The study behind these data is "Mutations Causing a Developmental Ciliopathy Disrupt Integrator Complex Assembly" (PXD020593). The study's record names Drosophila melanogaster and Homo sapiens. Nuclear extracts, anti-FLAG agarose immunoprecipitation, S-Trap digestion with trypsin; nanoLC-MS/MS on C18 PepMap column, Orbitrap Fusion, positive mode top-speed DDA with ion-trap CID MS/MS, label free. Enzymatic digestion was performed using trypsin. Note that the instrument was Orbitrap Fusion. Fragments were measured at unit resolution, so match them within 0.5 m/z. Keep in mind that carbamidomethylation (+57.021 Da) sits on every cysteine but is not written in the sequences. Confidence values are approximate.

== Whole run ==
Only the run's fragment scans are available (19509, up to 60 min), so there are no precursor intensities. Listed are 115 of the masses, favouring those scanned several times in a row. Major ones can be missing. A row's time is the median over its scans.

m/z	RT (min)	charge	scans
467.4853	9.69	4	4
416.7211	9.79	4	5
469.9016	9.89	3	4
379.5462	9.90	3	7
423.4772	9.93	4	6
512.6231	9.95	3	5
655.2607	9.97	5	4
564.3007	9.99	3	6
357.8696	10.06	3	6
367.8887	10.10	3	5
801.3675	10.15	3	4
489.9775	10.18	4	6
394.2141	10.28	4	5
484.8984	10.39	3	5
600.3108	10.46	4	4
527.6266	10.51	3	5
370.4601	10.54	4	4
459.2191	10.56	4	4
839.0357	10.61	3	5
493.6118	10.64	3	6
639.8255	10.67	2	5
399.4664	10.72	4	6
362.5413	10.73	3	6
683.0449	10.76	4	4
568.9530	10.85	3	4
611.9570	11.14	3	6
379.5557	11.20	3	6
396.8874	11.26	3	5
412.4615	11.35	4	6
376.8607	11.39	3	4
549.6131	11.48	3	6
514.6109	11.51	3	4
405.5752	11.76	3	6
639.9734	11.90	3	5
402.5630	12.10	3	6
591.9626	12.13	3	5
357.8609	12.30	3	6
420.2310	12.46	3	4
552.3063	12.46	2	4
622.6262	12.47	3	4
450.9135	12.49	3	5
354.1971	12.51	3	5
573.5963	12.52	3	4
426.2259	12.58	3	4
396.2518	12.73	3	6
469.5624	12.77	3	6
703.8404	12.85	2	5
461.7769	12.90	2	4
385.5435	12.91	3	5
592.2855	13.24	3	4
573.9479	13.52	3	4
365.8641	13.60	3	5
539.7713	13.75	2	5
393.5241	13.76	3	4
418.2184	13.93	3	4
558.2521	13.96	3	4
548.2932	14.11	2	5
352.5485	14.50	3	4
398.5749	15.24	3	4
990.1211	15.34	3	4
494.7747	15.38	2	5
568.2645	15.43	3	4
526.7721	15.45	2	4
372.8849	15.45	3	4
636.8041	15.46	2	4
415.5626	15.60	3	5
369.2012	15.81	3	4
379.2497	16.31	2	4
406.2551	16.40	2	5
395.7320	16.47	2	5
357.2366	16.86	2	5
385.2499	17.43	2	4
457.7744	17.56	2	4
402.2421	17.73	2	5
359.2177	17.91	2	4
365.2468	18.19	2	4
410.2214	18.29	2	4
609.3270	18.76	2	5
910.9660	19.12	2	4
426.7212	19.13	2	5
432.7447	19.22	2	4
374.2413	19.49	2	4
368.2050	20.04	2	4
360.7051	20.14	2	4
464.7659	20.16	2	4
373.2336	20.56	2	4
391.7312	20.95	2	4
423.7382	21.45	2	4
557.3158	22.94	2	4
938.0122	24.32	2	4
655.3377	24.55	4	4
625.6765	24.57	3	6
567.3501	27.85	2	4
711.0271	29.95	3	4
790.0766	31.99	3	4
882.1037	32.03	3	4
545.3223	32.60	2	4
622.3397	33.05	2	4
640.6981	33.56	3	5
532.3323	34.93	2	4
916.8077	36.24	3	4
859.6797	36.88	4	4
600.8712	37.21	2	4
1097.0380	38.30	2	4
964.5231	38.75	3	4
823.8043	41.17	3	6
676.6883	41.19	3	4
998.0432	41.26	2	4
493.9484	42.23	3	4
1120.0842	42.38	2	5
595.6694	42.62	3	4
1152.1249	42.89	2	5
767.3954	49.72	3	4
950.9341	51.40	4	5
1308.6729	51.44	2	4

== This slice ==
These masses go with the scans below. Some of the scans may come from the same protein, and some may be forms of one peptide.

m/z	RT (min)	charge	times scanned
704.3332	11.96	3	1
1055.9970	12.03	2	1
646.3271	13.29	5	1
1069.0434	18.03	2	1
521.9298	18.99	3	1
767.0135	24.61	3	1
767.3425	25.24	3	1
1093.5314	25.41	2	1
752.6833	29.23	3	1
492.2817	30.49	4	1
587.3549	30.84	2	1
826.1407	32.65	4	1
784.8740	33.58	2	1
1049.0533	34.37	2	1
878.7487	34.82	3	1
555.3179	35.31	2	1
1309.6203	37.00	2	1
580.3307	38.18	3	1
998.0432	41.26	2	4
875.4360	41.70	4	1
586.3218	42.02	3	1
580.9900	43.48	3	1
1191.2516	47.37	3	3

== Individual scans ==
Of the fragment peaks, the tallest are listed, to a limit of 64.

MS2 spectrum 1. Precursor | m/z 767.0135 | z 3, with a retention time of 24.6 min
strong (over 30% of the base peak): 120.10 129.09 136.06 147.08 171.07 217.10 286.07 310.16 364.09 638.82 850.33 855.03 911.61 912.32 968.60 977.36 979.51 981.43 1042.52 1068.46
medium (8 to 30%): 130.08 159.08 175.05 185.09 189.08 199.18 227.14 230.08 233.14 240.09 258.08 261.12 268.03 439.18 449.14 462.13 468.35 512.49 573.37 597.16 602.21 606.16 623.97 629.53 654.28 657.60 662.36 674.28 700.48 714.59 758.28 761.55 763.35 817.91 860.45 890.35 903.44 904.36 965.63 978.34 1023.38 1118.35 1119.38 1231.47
Possible sequences:
1. TDFINGELYKEEEEYEYK (prob. 0.99)
Peak labels:
ion	m/z
immonium F	120.10
y1-H2O	129.09
immonium Y	136.06
y1	147.08
a2	189.08
b2	217.10
y2	310.16
b3	364.09
y3	439.18
y4	602.21
y9 2+	623.97
y13 2+	855.03
y6	860.45
b8	890.35
y14 2+	912.32
y15 2+	968.60
y8	1118.35

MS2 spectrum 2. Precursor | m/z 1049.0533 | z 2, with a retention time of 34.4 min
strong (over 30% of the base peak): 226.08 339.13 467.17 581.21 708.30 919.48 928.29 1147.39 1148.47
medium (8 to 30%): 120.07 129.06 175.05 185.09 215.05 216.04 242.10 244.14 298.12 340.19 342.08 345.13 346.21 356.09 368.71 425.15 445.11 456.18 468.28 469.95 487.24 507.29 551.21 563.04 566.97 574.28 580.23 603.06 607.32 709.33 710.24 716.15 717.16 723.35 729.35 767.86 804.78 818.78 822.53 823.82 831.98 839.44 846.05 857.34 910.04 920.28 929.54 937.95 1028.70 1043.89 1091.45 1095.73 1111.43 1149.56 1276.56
Possible sequences:
1. EIPQIQIQPMPFGMALQR (prob. 0.99)
Peak labels:
ion	m/z
immonium F	120.07
y1	175.05
a2	215.05
y4	487.24
y10 2+	574.28
b5	581.21
b7 or y7	822.53
y8	919.48
y16 2+	928.29
y10	1147.39
y10 M+1	1148.47

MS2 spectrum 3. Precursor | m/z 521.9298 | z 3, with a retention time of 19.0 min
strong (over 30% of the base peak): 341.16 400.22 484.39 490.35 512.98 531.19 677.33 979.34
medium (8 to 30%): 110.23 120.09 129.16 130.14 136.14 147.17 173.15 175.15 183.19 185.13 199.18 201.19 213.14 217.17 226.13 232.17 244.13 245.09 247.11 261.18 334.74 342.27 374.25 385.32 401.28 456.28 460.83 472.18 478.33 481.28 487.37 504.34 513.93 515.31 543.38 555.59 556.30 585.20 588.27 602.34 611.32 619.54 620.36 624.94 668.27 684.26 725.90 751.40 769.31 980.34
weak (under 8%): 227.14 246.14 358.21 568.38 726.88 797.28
Possible sequences:
1. IPDQMPLTHMPQR (prob. 0.99)
Peak labels:
ion	m/z
y1	175.15
a2	183.19
y5 2+	334.74
y6 2+	385.32
y3	400.22
y3 M+1	401.28
y12 3+	484.39
y8 2+	490.35
y4	531.19
b5	585.20
y5	668.27
y11 2+	677.33
y12 2+	725.90
y6	769.31
y8	979.34
y8 M+1	980.34

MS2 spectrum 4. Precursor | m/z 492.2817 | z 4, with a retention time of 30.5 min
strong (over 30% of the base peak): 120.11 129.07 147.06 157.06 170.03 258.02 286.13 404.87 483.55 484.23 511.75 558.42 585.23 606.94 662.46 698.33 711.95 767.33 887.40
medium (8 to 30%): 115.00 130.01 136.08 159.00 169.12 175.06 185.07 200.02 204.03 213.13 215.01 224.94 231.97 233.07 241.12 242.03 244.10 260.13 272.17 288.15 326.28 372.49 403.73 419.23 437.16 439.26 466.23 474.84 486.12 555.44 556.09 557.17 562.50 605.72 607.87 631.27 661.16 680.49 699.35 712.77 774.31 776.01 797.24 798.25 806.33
Possible sequences:
1. ACAIQVLSHVLLNFKPR (prob. 0.99)
Peak labels:
ion	m/z
immonium F	120.11
y1-H2O	157.06
y1	175.06
a2	204.03
b2	231.97
y2	272.17
y9 2+	562.50
y10 2+	605.72
y11 2+	662.46
y12 2+	711.95
y6	774.31
y13 2+	776.01
y7	887.40

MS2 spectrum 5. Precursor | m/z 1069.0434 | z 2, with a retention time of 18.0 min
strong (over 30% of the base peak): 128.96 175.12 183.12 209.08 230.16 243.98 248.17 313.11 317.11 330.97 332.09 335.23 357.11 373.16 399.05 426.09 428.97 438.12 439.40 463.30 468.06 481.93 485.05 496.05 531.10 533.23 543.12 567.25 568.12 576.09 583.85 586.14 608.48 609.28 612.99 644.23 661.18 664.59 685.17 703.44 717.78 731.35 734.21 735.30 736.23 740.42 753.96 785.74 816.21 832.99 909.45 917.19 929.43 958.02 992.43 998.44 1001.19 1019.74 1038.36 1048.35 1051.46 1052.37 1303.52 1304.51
Possible sequences:
1. VTATTQTMPTNQTSVIQSTK (prob. 0.90)
Peak labels:
ion	m/z
b2-H2O	183.12
a3	243.98
y2	248.17
y3	335.23
b4	373.16
y4	463.30
y5	576.09
b7	703.44
y13 2+	717.78
y19 2+	1019.74
y12	1303.52
y12 M+1	1304.51

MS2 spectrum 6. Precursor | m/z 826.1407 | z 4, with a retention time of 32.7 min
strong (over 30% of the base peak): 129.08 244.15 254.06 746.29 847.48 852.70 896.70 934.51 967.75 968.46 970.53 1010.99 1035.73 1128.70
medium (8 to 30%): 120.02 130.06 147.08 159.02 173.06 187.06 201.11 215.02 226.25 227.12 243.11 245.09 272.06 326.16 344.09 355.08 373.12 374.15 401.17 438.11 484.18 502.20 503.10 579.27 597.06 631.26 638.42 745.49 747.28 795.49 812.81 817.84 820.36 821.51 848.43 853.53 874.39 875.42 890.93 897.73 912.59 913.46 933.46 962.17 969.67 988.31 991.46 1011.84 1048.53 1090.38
Possible sequences:
1. ASLETIMGDKWMNMGFEEDELKPYIEPK (prob. 0.99)
Peak labels:
ion	m/z
immonium F	120.02
y1-H2O	129.08
y1	147.08
y3 2+	187.06
y2 or a3	244.15
b3-H2O	254.06
b3	272.06
y3-H2O	355.08
y3	373.12
b4	401.17
b5-H2O	484.18
b5	502.20
y5-H2O	631.26
y12 2+	745.49
y6 or b7	746.29
y14 2+	847.48
y21 3+ or b22 3+	852.70
y7	874.39
y7 M+1	875.42
y22 3+	896.70
y24 3+	967.75
y25 3+	1010.99
y17 2+ or b18 2+	1035.73
y18 2+	1128.70

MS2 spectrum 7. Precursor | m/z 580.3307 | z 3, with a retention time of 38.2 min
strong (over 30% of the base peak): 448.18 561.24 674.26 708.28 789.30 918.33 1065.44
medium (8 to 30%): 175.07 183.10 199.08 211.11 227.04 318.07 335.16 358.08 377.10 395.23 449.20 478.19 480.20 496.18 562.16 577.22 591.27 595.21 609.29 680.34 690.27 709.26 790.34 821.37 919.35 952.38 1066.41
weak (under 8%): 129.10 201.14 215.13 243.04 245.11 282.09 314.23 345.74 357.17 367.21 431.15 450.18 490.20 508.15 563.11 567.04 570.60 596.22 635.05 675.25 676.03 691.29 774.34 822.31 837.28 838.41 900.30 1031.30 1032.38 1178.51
Possible sequences:
1. IPPSITVLEDLIICR (prob. 0.99)
Peak labels:
ion	m/z
y1	175.07
a2	183.10
b2	211.11
y2-NH3	318.07
y2	335.16
b7-H2O 2+	345.74
b4-H2O	377.10
b4 or y6 2+	395.23
y3-NH3	431.15
y3	448.18
y3 M+1	449.20
a5	480.20
b5-H2O	490.20
b5	508.15
y4	561.24
y4 M+1	562.16
b6-H2O	591.27
b6	609.29
y5	674.26
y5 M+1	675.25
b7	708.28
b7 M+1	709.26
y6	789.30
y6 M+1	790.34
b8	821.37
b8 M+1	822.31
y7	918.33
y7 M+1	919.35
b10	1065.44
b10 M+1	1066.41
b11	1178.51

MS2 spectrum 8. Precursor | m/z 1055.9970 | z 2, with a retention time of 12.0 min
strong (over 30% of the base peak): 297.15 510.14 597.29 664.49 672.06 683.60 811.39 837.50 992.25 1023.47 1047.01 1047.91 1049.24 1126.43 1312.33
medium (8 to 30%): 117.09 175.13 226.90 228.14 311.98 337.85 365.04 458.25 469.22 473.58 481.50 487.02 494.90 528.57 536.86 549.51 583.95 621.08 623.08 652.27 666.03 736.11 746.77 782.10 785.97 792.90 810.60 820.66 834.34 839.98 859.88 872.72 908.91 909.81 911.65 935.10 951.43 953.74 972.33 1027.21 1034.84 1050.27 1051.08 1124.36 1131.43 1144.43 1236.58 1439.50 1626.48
Possible sequences:
1. NISGNDAGANAGSASVQSPTHR (prob. 0.90)
Peak labels:
ion	m/z
y1	175.13
b2	228.14
b3-H2O	297.15
y2	311.98
a5	458.25
b5-NH3	469.22
y4	510.14
b6-NH3	583.95
y5	597.29
b7	672.06
b9-H2O	782.10
prec-H2O 2+	1047.01
y11	1126.43
y15	1439.50

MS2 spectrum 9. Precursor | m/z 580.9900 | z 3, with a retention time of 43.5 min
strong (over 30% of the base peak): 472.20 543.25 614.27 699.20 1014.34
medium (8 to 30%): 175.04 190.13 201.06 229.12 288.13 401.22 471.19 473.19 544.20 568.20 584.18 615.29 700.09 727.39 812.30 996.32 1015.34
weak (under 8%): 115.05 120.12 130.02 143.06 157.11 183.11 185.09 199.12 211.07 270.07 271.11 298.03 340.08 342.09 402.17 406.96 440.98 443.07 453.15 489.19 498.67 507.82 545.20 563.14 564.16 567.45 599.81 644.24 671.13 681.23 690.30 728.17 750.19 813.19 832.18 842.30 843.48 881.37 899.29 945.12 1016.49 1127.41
Possible sequences:
1. MPLELDLSDLAAAILR (prob. 0.98)
Peak labels:
ion	m/z
y1	175.04
y3 2+ or a2	201.06
b2-H2O	211.07
b2	229.12
y2-H2O	270.07
y2-NH3	271.11
y2	288.13
b3	342.09
y3	401.22
y3 M+1	402.17
b4-H2O	453.15
b4	471.19
y4	472.20
y4 M+1	473.19
b9-H2O 2+	498.67
b9 2+	507.82
y5	543.25
y5 M+1	544.20
b10 2+	564.16
b5	584.18
b11 2+	599.81
y6	614.27
y6 M+1	615.29
b6-H2O	681.23
b6	699.20
b6 M+1	700.09
y7	727.39
b7	812.30
b7 M+1	813.19
b8-H2O	881.37
b8	899.29
b9-H2O	996.32
b9	1014.34
b9 M+1	1015.34
b10	1127.41

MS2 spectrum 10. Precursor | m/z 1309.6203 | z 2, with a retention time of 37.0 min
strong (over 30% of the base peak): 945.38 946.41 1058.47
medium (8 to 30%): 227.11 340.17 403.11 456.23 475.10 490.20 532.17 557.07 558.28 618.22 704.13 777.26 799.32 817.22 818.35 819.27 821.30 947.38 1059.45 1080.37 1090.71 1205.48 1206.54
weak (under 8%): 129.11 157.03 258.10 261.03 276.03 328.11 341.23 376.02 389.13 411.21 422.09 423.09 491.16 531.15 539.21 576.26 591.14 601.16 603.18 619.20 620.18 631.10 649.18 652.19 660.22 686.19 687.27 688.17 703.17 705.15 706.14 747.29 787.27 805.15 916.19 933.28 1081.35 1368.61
Possible sequences:
1. GVMDESGEQFVAYFLPTEQTLEK (prob. 0.99)
Peak labels:
ion	m/z
b2	157.03
y2-H2O	258.10
y2	276.03
y3	389.13
b4	403.11
y4	490.20
y4 M+1	491.16
b5	532.17
a6	591.14
b6-H2O	601.16
y5	618.22
b6	619.20
y6	747.29
a8	777.26
b8-H2O	787.27
b8	805.15
b9-NH3	916.19
b9	933.28
y8	945.38
y8 M+1	946.41
y9	1058.47
y9 M+1	1059.45
b10	1080.37
b10 M+1	1081.35
y10	1205.48
y11	1368.61

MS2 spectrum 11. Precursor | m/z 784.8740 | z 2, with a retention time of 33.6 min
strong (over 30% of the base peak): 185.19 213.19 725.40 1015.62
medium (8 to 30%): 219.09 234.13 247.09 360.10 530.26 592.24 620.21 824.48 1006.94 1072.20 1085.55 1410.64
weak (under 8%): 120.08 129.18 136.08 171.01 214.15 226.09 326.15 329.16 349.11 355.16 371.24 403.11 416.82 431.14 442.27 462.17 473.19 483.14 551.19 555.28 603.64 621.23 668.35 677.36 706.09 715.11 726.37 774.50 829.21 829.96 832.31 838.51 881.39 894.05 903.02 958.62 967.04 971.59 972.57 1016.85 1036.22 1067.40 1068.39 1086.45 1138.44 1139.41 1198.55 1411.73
Possible sequences:
1. DMLAAWQQYIDSK (prob. 0.90)
Peak labels:
ion	m/z
immonium Y	136.08
a2	219.09
y2	234.13
b2	247.09
y3	349.11
b3	360.10
a4	403.11
b4	431.14
y4	462.17
y7	881.39
y8	1067.40
y8 M+1	1068.39
y9	1138.44

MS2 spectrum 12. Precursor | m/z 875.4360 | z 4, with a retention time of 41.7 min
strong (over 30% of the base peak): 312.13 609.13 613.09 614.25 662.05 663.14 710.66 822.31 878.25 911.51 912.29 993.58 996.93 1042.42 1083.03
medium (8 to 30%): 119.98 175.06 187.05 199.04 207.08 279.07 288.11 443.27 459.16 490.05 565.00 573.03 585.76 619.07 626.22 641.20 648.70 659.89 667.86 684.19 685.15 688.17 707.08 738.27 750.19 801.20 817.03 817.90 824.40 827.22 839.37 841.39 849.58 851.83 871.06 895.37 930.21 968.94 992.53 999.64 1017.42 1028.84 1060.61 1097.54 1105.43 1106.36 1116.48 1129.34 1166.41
Possible sequences: no confident match

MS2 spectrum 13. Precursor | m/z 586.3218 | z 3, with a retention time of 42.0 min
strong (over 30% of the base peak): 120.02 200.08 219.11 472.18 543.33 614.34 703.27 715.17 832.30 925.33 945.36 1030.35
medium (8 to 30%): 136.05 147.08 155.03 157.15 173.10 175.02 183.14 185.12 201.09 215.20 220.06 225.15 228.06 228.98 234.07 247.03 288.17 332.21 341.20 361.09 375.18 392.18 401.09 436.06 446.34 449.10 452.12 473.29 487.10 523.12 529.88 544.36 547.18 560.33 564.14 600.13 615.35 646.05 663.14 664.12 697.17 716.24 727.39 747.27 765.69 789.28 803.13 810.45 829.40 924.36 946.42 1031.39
Relative to scan 9, this peptide measures about 16.00 Da heavier. The peaks in common include scan 9's y1, y2, y3, y4, y5, y6 and y7. Moved by the same mass: that scan's b4 to 487.10, b5 to 600.13, b6 to 715.17, b9 to 1030.35.
Possible sequences:
1. M[Oxidation]PLELDLSDLAAAILR (prob. 0.99)
Peak labels:
ion	m/z
a1	120.02
y1	175.02
y2	288.17
y3	401.09
b8-H2O 2+	449.10
y4	472.18
b4	487.10
y5	543.33
y5 M+1	544.36
b5	600.13
y6	614.34
y6 M+1	615.35
b6	715.17
b6 M+1	716.24
y7	727.39
b9	1030.35
b9 M+1	1031.39

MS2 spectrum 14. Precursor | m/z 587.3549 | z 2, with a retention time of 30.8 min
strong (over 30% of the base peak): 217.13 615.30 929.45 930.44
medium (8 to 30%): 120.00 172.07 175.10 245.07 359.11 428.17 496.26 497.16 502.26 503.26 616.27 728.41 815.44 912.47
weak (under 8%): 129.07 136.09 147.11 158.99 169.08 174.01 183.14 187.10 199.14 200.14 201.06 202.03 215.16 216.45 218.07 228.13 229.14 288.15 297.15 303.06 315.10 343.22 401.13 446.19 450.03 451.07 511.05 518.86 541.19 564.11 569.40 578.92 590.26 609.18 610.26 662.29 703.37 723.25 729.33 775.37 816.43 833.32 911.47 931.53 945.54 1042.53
Possible sequences:
1. MINSLITLLR (prob. 0.99)
Peak labels:
ion	m/z
y1	175.10
a2	217.13
b2	245.07
y2	288.15
b3	359.11
y3	401.13
b4-H2O	428.17
b4	446.19
y4	502.26
y4 M+1	503.26
b5-H2O	541.19
y5	615.30
y5 M+1	616.27
y6	728.41
y6 M+1	729.33
y7	815.44
y7 M+1	816.43
y8-H2O	911.47
y8-NH3	912.47
y8	929.45
y8 M+1	930.44
y9	1042.53

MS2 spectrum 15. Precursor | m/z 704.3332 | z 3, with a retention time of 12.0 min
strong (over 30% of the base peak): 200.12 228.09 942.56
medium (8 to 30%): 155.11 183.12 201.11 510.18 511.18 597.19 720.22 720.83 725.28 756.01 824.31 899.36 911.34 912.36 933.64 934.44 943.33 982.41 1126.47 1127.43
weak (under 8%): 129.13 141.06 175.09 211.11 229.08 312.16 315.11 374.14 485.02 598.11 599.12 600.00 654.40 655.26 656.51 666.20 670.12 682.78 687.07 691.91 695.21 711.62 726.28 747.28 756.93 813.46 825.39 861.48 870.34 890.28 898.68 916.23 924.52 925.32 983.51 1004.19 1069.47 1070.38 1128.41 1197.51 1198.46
Same neutral mass as scan 8, in a different charge state and at about the same time. The peaks in common include scan 8's b2, y1, y2, y4, y5 and y11.
Possible sequences:
1. NISGNDAGANAGSASVQSPTHR (prob. 0.99)
Peak labels:
ion	m/z
y1	175.09
a2	200.12
b2-NH3	211.11
b2	228.09
y2	312.16
b3	315.11
y4	510.18
y5	597.19
y5 M+1	598.11
y14-H2O 2+	682.78
y14 2+	691.91
y15 2+	720.83
y6	725.28
y6 M+1	726.28
y16 2+	756.01
y17 2+	813.46
y7	824.31
y7 M+1	825.39
y18 2+	870.34
y19 2+	899.36
y8	911.34
y8 M+1	912.36
y20 2+	942.56
y9	982.41
y9 M+1	983.51
y10	1069.47
y10 M+1	1070.38
y11	1126.47
y11 M+1	1127.43
y12	1197.51

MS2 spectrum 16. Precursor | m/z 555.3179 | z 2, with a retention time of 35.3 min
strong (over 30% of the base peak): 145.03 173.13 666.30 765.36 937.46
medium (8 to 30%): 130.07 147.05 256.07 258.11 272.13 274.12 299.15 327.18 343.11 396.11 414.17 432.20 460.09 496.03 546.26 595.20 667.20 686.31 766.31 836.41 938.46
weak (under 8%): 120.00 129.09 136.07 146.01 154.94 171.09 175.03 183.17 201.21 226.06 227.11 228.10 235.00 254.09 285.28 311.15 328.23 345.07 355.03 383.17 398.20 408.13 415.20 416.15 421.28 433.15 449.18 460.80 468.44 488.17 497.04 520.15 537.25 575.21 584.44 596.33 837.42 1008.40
Possible sequences:
1. TATTGYVLKR (prob. 0.99)
Peak labels:
ion	m/z
immonium Y	136.07
a2	145.03
b2	173.13
y1	175.03
b3-H2O	256.07
b3	274.12
y3-H2O	398.20
b5-H2O	414.17
b5-H2O M+1	415.20
b5	432.20
b5 M+1	433.15
prec-H2O 2+	546.26
b6	595.20
b6 M+1	596.33
a7	666.30
y7	836.41
y7 M+1	837.42
y8	937.46
y8 M+1	938.46

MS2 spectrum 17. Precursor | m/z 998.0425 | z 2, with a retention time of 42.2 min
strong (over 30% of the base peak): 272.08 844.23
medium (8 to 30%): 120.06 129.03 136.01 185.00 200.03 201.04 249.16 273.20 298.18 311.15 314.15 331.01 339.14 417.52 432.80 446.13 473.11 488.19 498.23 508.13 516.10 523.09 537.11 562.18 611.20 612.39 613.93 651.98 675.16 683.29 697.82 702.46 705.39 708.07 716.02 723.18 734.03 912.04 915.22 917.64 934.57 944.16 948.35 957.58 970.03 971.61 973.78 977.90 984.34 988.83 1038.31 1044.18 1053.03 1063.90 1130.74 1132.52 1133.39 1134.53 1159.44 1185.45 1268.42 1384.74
Possible sequences:
1. AELLALAENLIQSELDPR (prob. 0.90)
Peak labels:
ion	m/z
y2	272.08
b3	314.15
b5	498.23
b6	611.20
y6	716.02
y7	844.23
y8	957.58
prec-H2O 2+	988.83
b10	1038.31
y12	1384.74

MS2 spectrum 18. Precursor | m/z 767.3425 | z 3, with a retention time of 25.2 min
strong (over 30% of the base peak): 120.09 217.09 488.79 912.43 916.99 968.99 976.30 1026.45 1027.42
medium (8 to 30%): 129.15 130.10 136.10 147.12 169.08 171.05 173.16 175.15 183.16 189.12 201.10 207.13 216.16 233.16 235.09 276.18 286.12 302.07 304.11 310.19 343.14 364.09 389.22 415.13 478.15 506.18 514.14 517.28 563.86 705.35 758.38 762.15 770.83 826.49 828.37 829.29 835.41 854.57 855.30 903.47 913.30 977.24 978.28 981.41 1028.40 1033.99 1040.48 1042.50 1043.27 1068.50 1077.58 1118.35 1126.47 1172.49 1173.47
Against scan 1, this peptide measures about 0.99 Da heavier. Recurring here: scan 1's b2, b3, y1, y2, y8, y13 2+, y14 2+ and y15 2+.
Possible sequences:
1. TDFIN[Deamidated]GELYKEEEEYEYK (prob. 0.85)
Peak labels:
ion	m/z
immonium F	120.09
y1-H2O	129.15
immonium Y	136.10
y1	147.12
a2	189.12
b2	217.09
y2	310.19
b3	364.09
y10 2+	705.35
y11 2+	762.15
y12 2+	826.49
y13 2+	855.30
y14 2+	912.43
y15 2+	968.99
y16 2+	1042.50
b17-H2O 2+	1068.50
b17 2+	1077.58
y8	1118.35

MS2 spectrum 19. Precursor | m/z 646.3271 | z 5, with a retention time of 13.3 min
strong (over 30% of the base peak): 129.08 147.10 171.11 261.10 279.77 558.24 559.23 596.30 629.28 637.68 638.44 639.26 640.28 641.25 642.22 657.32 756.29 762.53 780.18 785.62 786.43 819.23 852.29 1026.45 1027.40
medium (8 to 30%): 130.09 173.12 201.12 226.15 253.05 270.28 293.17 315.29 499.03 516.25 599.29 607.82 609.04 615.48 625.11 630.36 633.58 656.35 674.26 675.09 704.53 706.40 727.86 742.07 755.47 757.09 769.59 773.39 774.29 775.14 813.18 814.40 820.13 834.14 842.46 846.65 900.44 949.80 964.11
Possible sequences:
1. LSSNNSAVVASSAINHHHHHTPGSGVAPTVNK (prob. 0.99)
Peak labels:
ion	m/z
y1-H2O	129.08
y1	147.10
a2	173.12
b2	201.12
y2	261.10
y5 2+	279.77
y6 2+	315.29
b5	516.25
y5	558.24
y5 M+1	559.23
y6	629.28
y6 M+1	630.36
b7	674.26
y20 3+	704.53
y22 3+	762.53
b8	773.39
y24 3+	819.23
y25 3+	852.29
y18 2+	964.11
y11	1026.45
y11 M+1	1027.40

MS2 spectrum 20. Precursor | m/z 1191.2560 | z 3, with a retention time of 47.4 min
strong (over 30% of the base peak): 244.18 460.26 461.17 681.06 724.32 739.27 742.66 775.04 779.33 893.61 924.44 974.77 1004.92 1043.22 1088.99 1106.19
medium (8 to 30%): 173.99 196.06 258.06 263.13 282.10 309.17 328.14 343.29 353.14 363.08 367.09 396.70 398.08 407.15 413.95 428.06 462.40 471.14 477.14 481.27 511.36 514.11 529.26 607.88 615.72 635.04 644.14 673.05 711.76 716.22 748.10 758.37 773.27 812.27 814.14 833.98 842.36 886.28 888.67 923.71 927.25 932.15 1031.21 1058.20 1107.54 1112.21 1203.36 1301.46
Possible sequences: none found

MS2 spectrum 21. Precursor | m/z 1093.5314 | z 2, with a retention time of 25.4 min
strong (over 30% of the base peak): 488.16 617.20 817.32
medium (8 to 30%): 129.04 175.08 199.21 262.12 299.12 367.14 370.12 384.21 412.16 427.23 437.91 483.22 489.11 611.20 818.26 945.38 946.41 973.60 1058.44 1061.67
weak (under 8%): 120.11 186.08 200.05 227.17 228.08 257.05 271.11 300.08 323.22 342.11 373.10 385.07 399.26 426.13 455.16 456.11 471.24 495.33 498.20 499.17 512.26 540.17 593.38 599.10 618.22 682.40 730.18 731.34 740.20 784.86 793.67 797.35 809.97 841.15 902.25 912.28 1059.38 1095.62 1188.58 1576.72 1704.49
Possible sequences:
1. LLGGAAGAADDSELQSLEPESR (prob. 0.99)
Peak labels:
ion	m/z
y1	175.08
a2	199.21
b2	227.17
y2	262.12
b4-H2O	323.22
y3-H2O	373.10
a5	384.21
b5	412.16
a6	455.16
y4-NH3	471.24
b6	483.22
y4	488.16
y4 M+1	489.11
a7	512.26
b7	540.17
b8-H2O	593.38
y5-H2O	599.10
b8	611.20
y5	617.20
y5 M+1	618.22
b9	682.40
y6	730.18
b10	797.35
y7	817.32
y7 M+1	818.26
b11	912.28
y8	945.38
y8 M+1	946.41
y9	1058.44

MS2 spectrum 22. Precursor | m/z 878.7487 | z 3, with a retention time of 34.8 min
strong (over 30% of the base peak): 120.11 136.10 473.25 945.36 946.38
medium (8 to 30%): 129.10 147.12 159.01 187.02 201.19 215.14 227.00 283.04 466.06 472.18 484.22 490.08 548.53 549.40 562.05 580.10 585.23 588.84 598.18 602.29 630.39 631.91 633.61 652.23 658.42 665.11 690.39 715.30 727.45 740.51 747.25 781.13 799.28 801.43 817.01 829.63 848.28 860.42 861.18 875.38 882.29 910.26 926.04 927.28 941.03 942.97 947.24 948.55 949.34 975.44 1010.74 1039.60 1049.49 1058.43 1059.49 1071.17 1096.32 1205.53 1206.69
Against scan 10, this peptide measures about 16.00 Da heavier. The peaks in common include scan 10's y4, y6, y8, y9 and y10. Shifted by that mass: that scan's b9 to 949.34, b10 to 1096.32.
Possible sequences:
1. GVM[Oxidation]DESGEQFVAYFLPTEQTLEK (prob. 0.90)
Peak labels:
ion	m/z
immonium F	120.11
a2 or y1-H2O	129.10
immonium Y	136.10
y1	147.12
y4-H2O	472.18
y8 2+ or y4-NH3	473.25
y4	490.08
b11 2+	598.18
b12 2+	633.61
b13 2+	715.30
y6	747.25
y7	848.28
y8	945.36
y8 M+1	946.38
b9	949.34
y9	1058.43
y9 M+1	1059.49
b10	1096.32
y10	1205.53

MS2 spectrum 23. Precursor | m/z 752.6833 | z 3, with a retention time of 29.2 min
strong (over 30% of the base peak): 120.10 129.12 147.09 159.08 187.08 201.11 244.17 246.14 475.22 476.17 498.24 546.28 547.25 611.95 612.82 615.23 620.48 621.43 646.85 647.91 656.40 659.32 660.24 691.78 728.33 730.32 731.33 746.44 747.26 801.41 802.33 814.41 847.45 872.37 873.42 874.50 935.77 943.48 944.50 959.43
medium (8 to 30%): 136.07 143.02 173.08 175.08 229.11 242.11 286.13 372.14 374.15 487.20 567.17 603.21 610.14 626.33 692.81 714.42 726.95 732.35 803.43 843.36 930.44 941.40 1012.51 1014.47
Possible sequences:
1. WMNMGFEEDELKPYIEPK (prob. 0.90)
Peak labels:
ion	m/z
immonium F	120.10
y1-H2O	129.12
immonium Y	136.07
y1	147.09
immonium W	159.08
y2	244.17
b5-NH3 or y15-H2O 3+	603.21
b10-H2O 2+	626.33
b11 2+	691.78
y6	746.44
y14 2+	847.45

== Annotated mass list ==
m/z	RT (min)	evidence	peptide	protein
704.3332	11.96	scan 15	NISGNDAGANAGSASVQSPTHR	par-1
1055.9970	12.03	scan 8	NISGNDAGANAGSASVQSPTHR	par-1
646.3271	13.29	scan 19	LSSNNSAVVASSAINHHHHHTPGSGVAPTVNK	par-1
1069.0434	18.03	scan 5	VTATTQTMPTNQTSVIQSTK	RanBPM
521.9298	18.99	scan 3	IPDQMPLTHMPQR	Msr-110
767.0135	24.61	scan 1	TDFINGELYKEEEEYEYK	atms
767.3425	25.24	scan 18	TDFIN[Deamidated]GELYKEEEEYEYK	atms
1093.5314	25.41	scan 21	LLGGAAGAADDSELQSLEPESR	Msr-110
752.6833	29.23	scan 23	WMNMGFEEDELKPYIEPK	par-1
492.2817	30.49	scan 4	ACAIQVLSHVLLNFKPR	Mybbp1A
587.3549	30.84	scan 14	MINSLITLLR	Mybbp1A
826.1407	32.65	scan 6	ASLETIMGDKWMNMGFEEDELKPYIEPK	par-1
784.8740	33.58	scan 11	DMLAAWQQYIDSK	Mybbp1A
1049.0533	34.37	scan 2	EIPQIQIQPMPFGMALQR	Msr-110
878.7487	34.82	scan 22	GVM[Oxidation]DESGEQFVAYFLPTEQTLEK	atms
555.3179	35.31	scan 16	TATTGYVLKR	Mybbp1A
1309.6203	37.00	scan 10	GVMDESGEQFVAYFLPTEQTLEK	atms
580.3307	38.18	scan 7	IPPSITVLEDLIICR	Mybbp1A
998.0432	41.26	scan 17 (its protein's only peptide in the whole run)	AELLALAENLIQSELDPR	Cap-G (rests on one peptide)
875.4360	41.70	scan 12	unlabelled	-
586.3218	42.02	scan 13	M[Oxidation]PLELDLSDLAAAILR	Msr-110
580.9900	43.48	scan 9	MPLELDLSDLAAAILR	Msr-110
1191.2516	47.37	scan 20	unlabelled	-

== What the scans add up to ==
- Scans 1, 10, 18 and 22: 2 peptides of RNA polymerase II-associated factor 1 homolog (atms, Q9VN55, Drosophila melanogaster). These scans cover residues 248-270 and 273-290 of its 538 residues.
- Scans 2, 3, 9, 13 and 21: 4 peptides of Msr-110, isoform C (Msr-110, Q8IQ63, Drosophila melanogaster). These scans cover residues 123-144, 178-193, 294-306 and 438-455 of its 625 residues.
- Scans 4, 7, 11, 14 and 16: 5 peptides of Myb-binding protein 1A (Mybbp1A, Q9W5E4, Drosophila melanogaster). These scans cover residues 92-101, 110-119, 324-336, 346-362 and 635-649 of its 1133 residues.
- Scans 6, 8, 15, 19 and 23: 4 peptides of MAP/microtubule affinity-regulating kinase 3 (par-1, A1ZBL9, Drosophila melanogaster). These scans cover residues 176-207, 493-520 and 583-604 of its 1170 residues.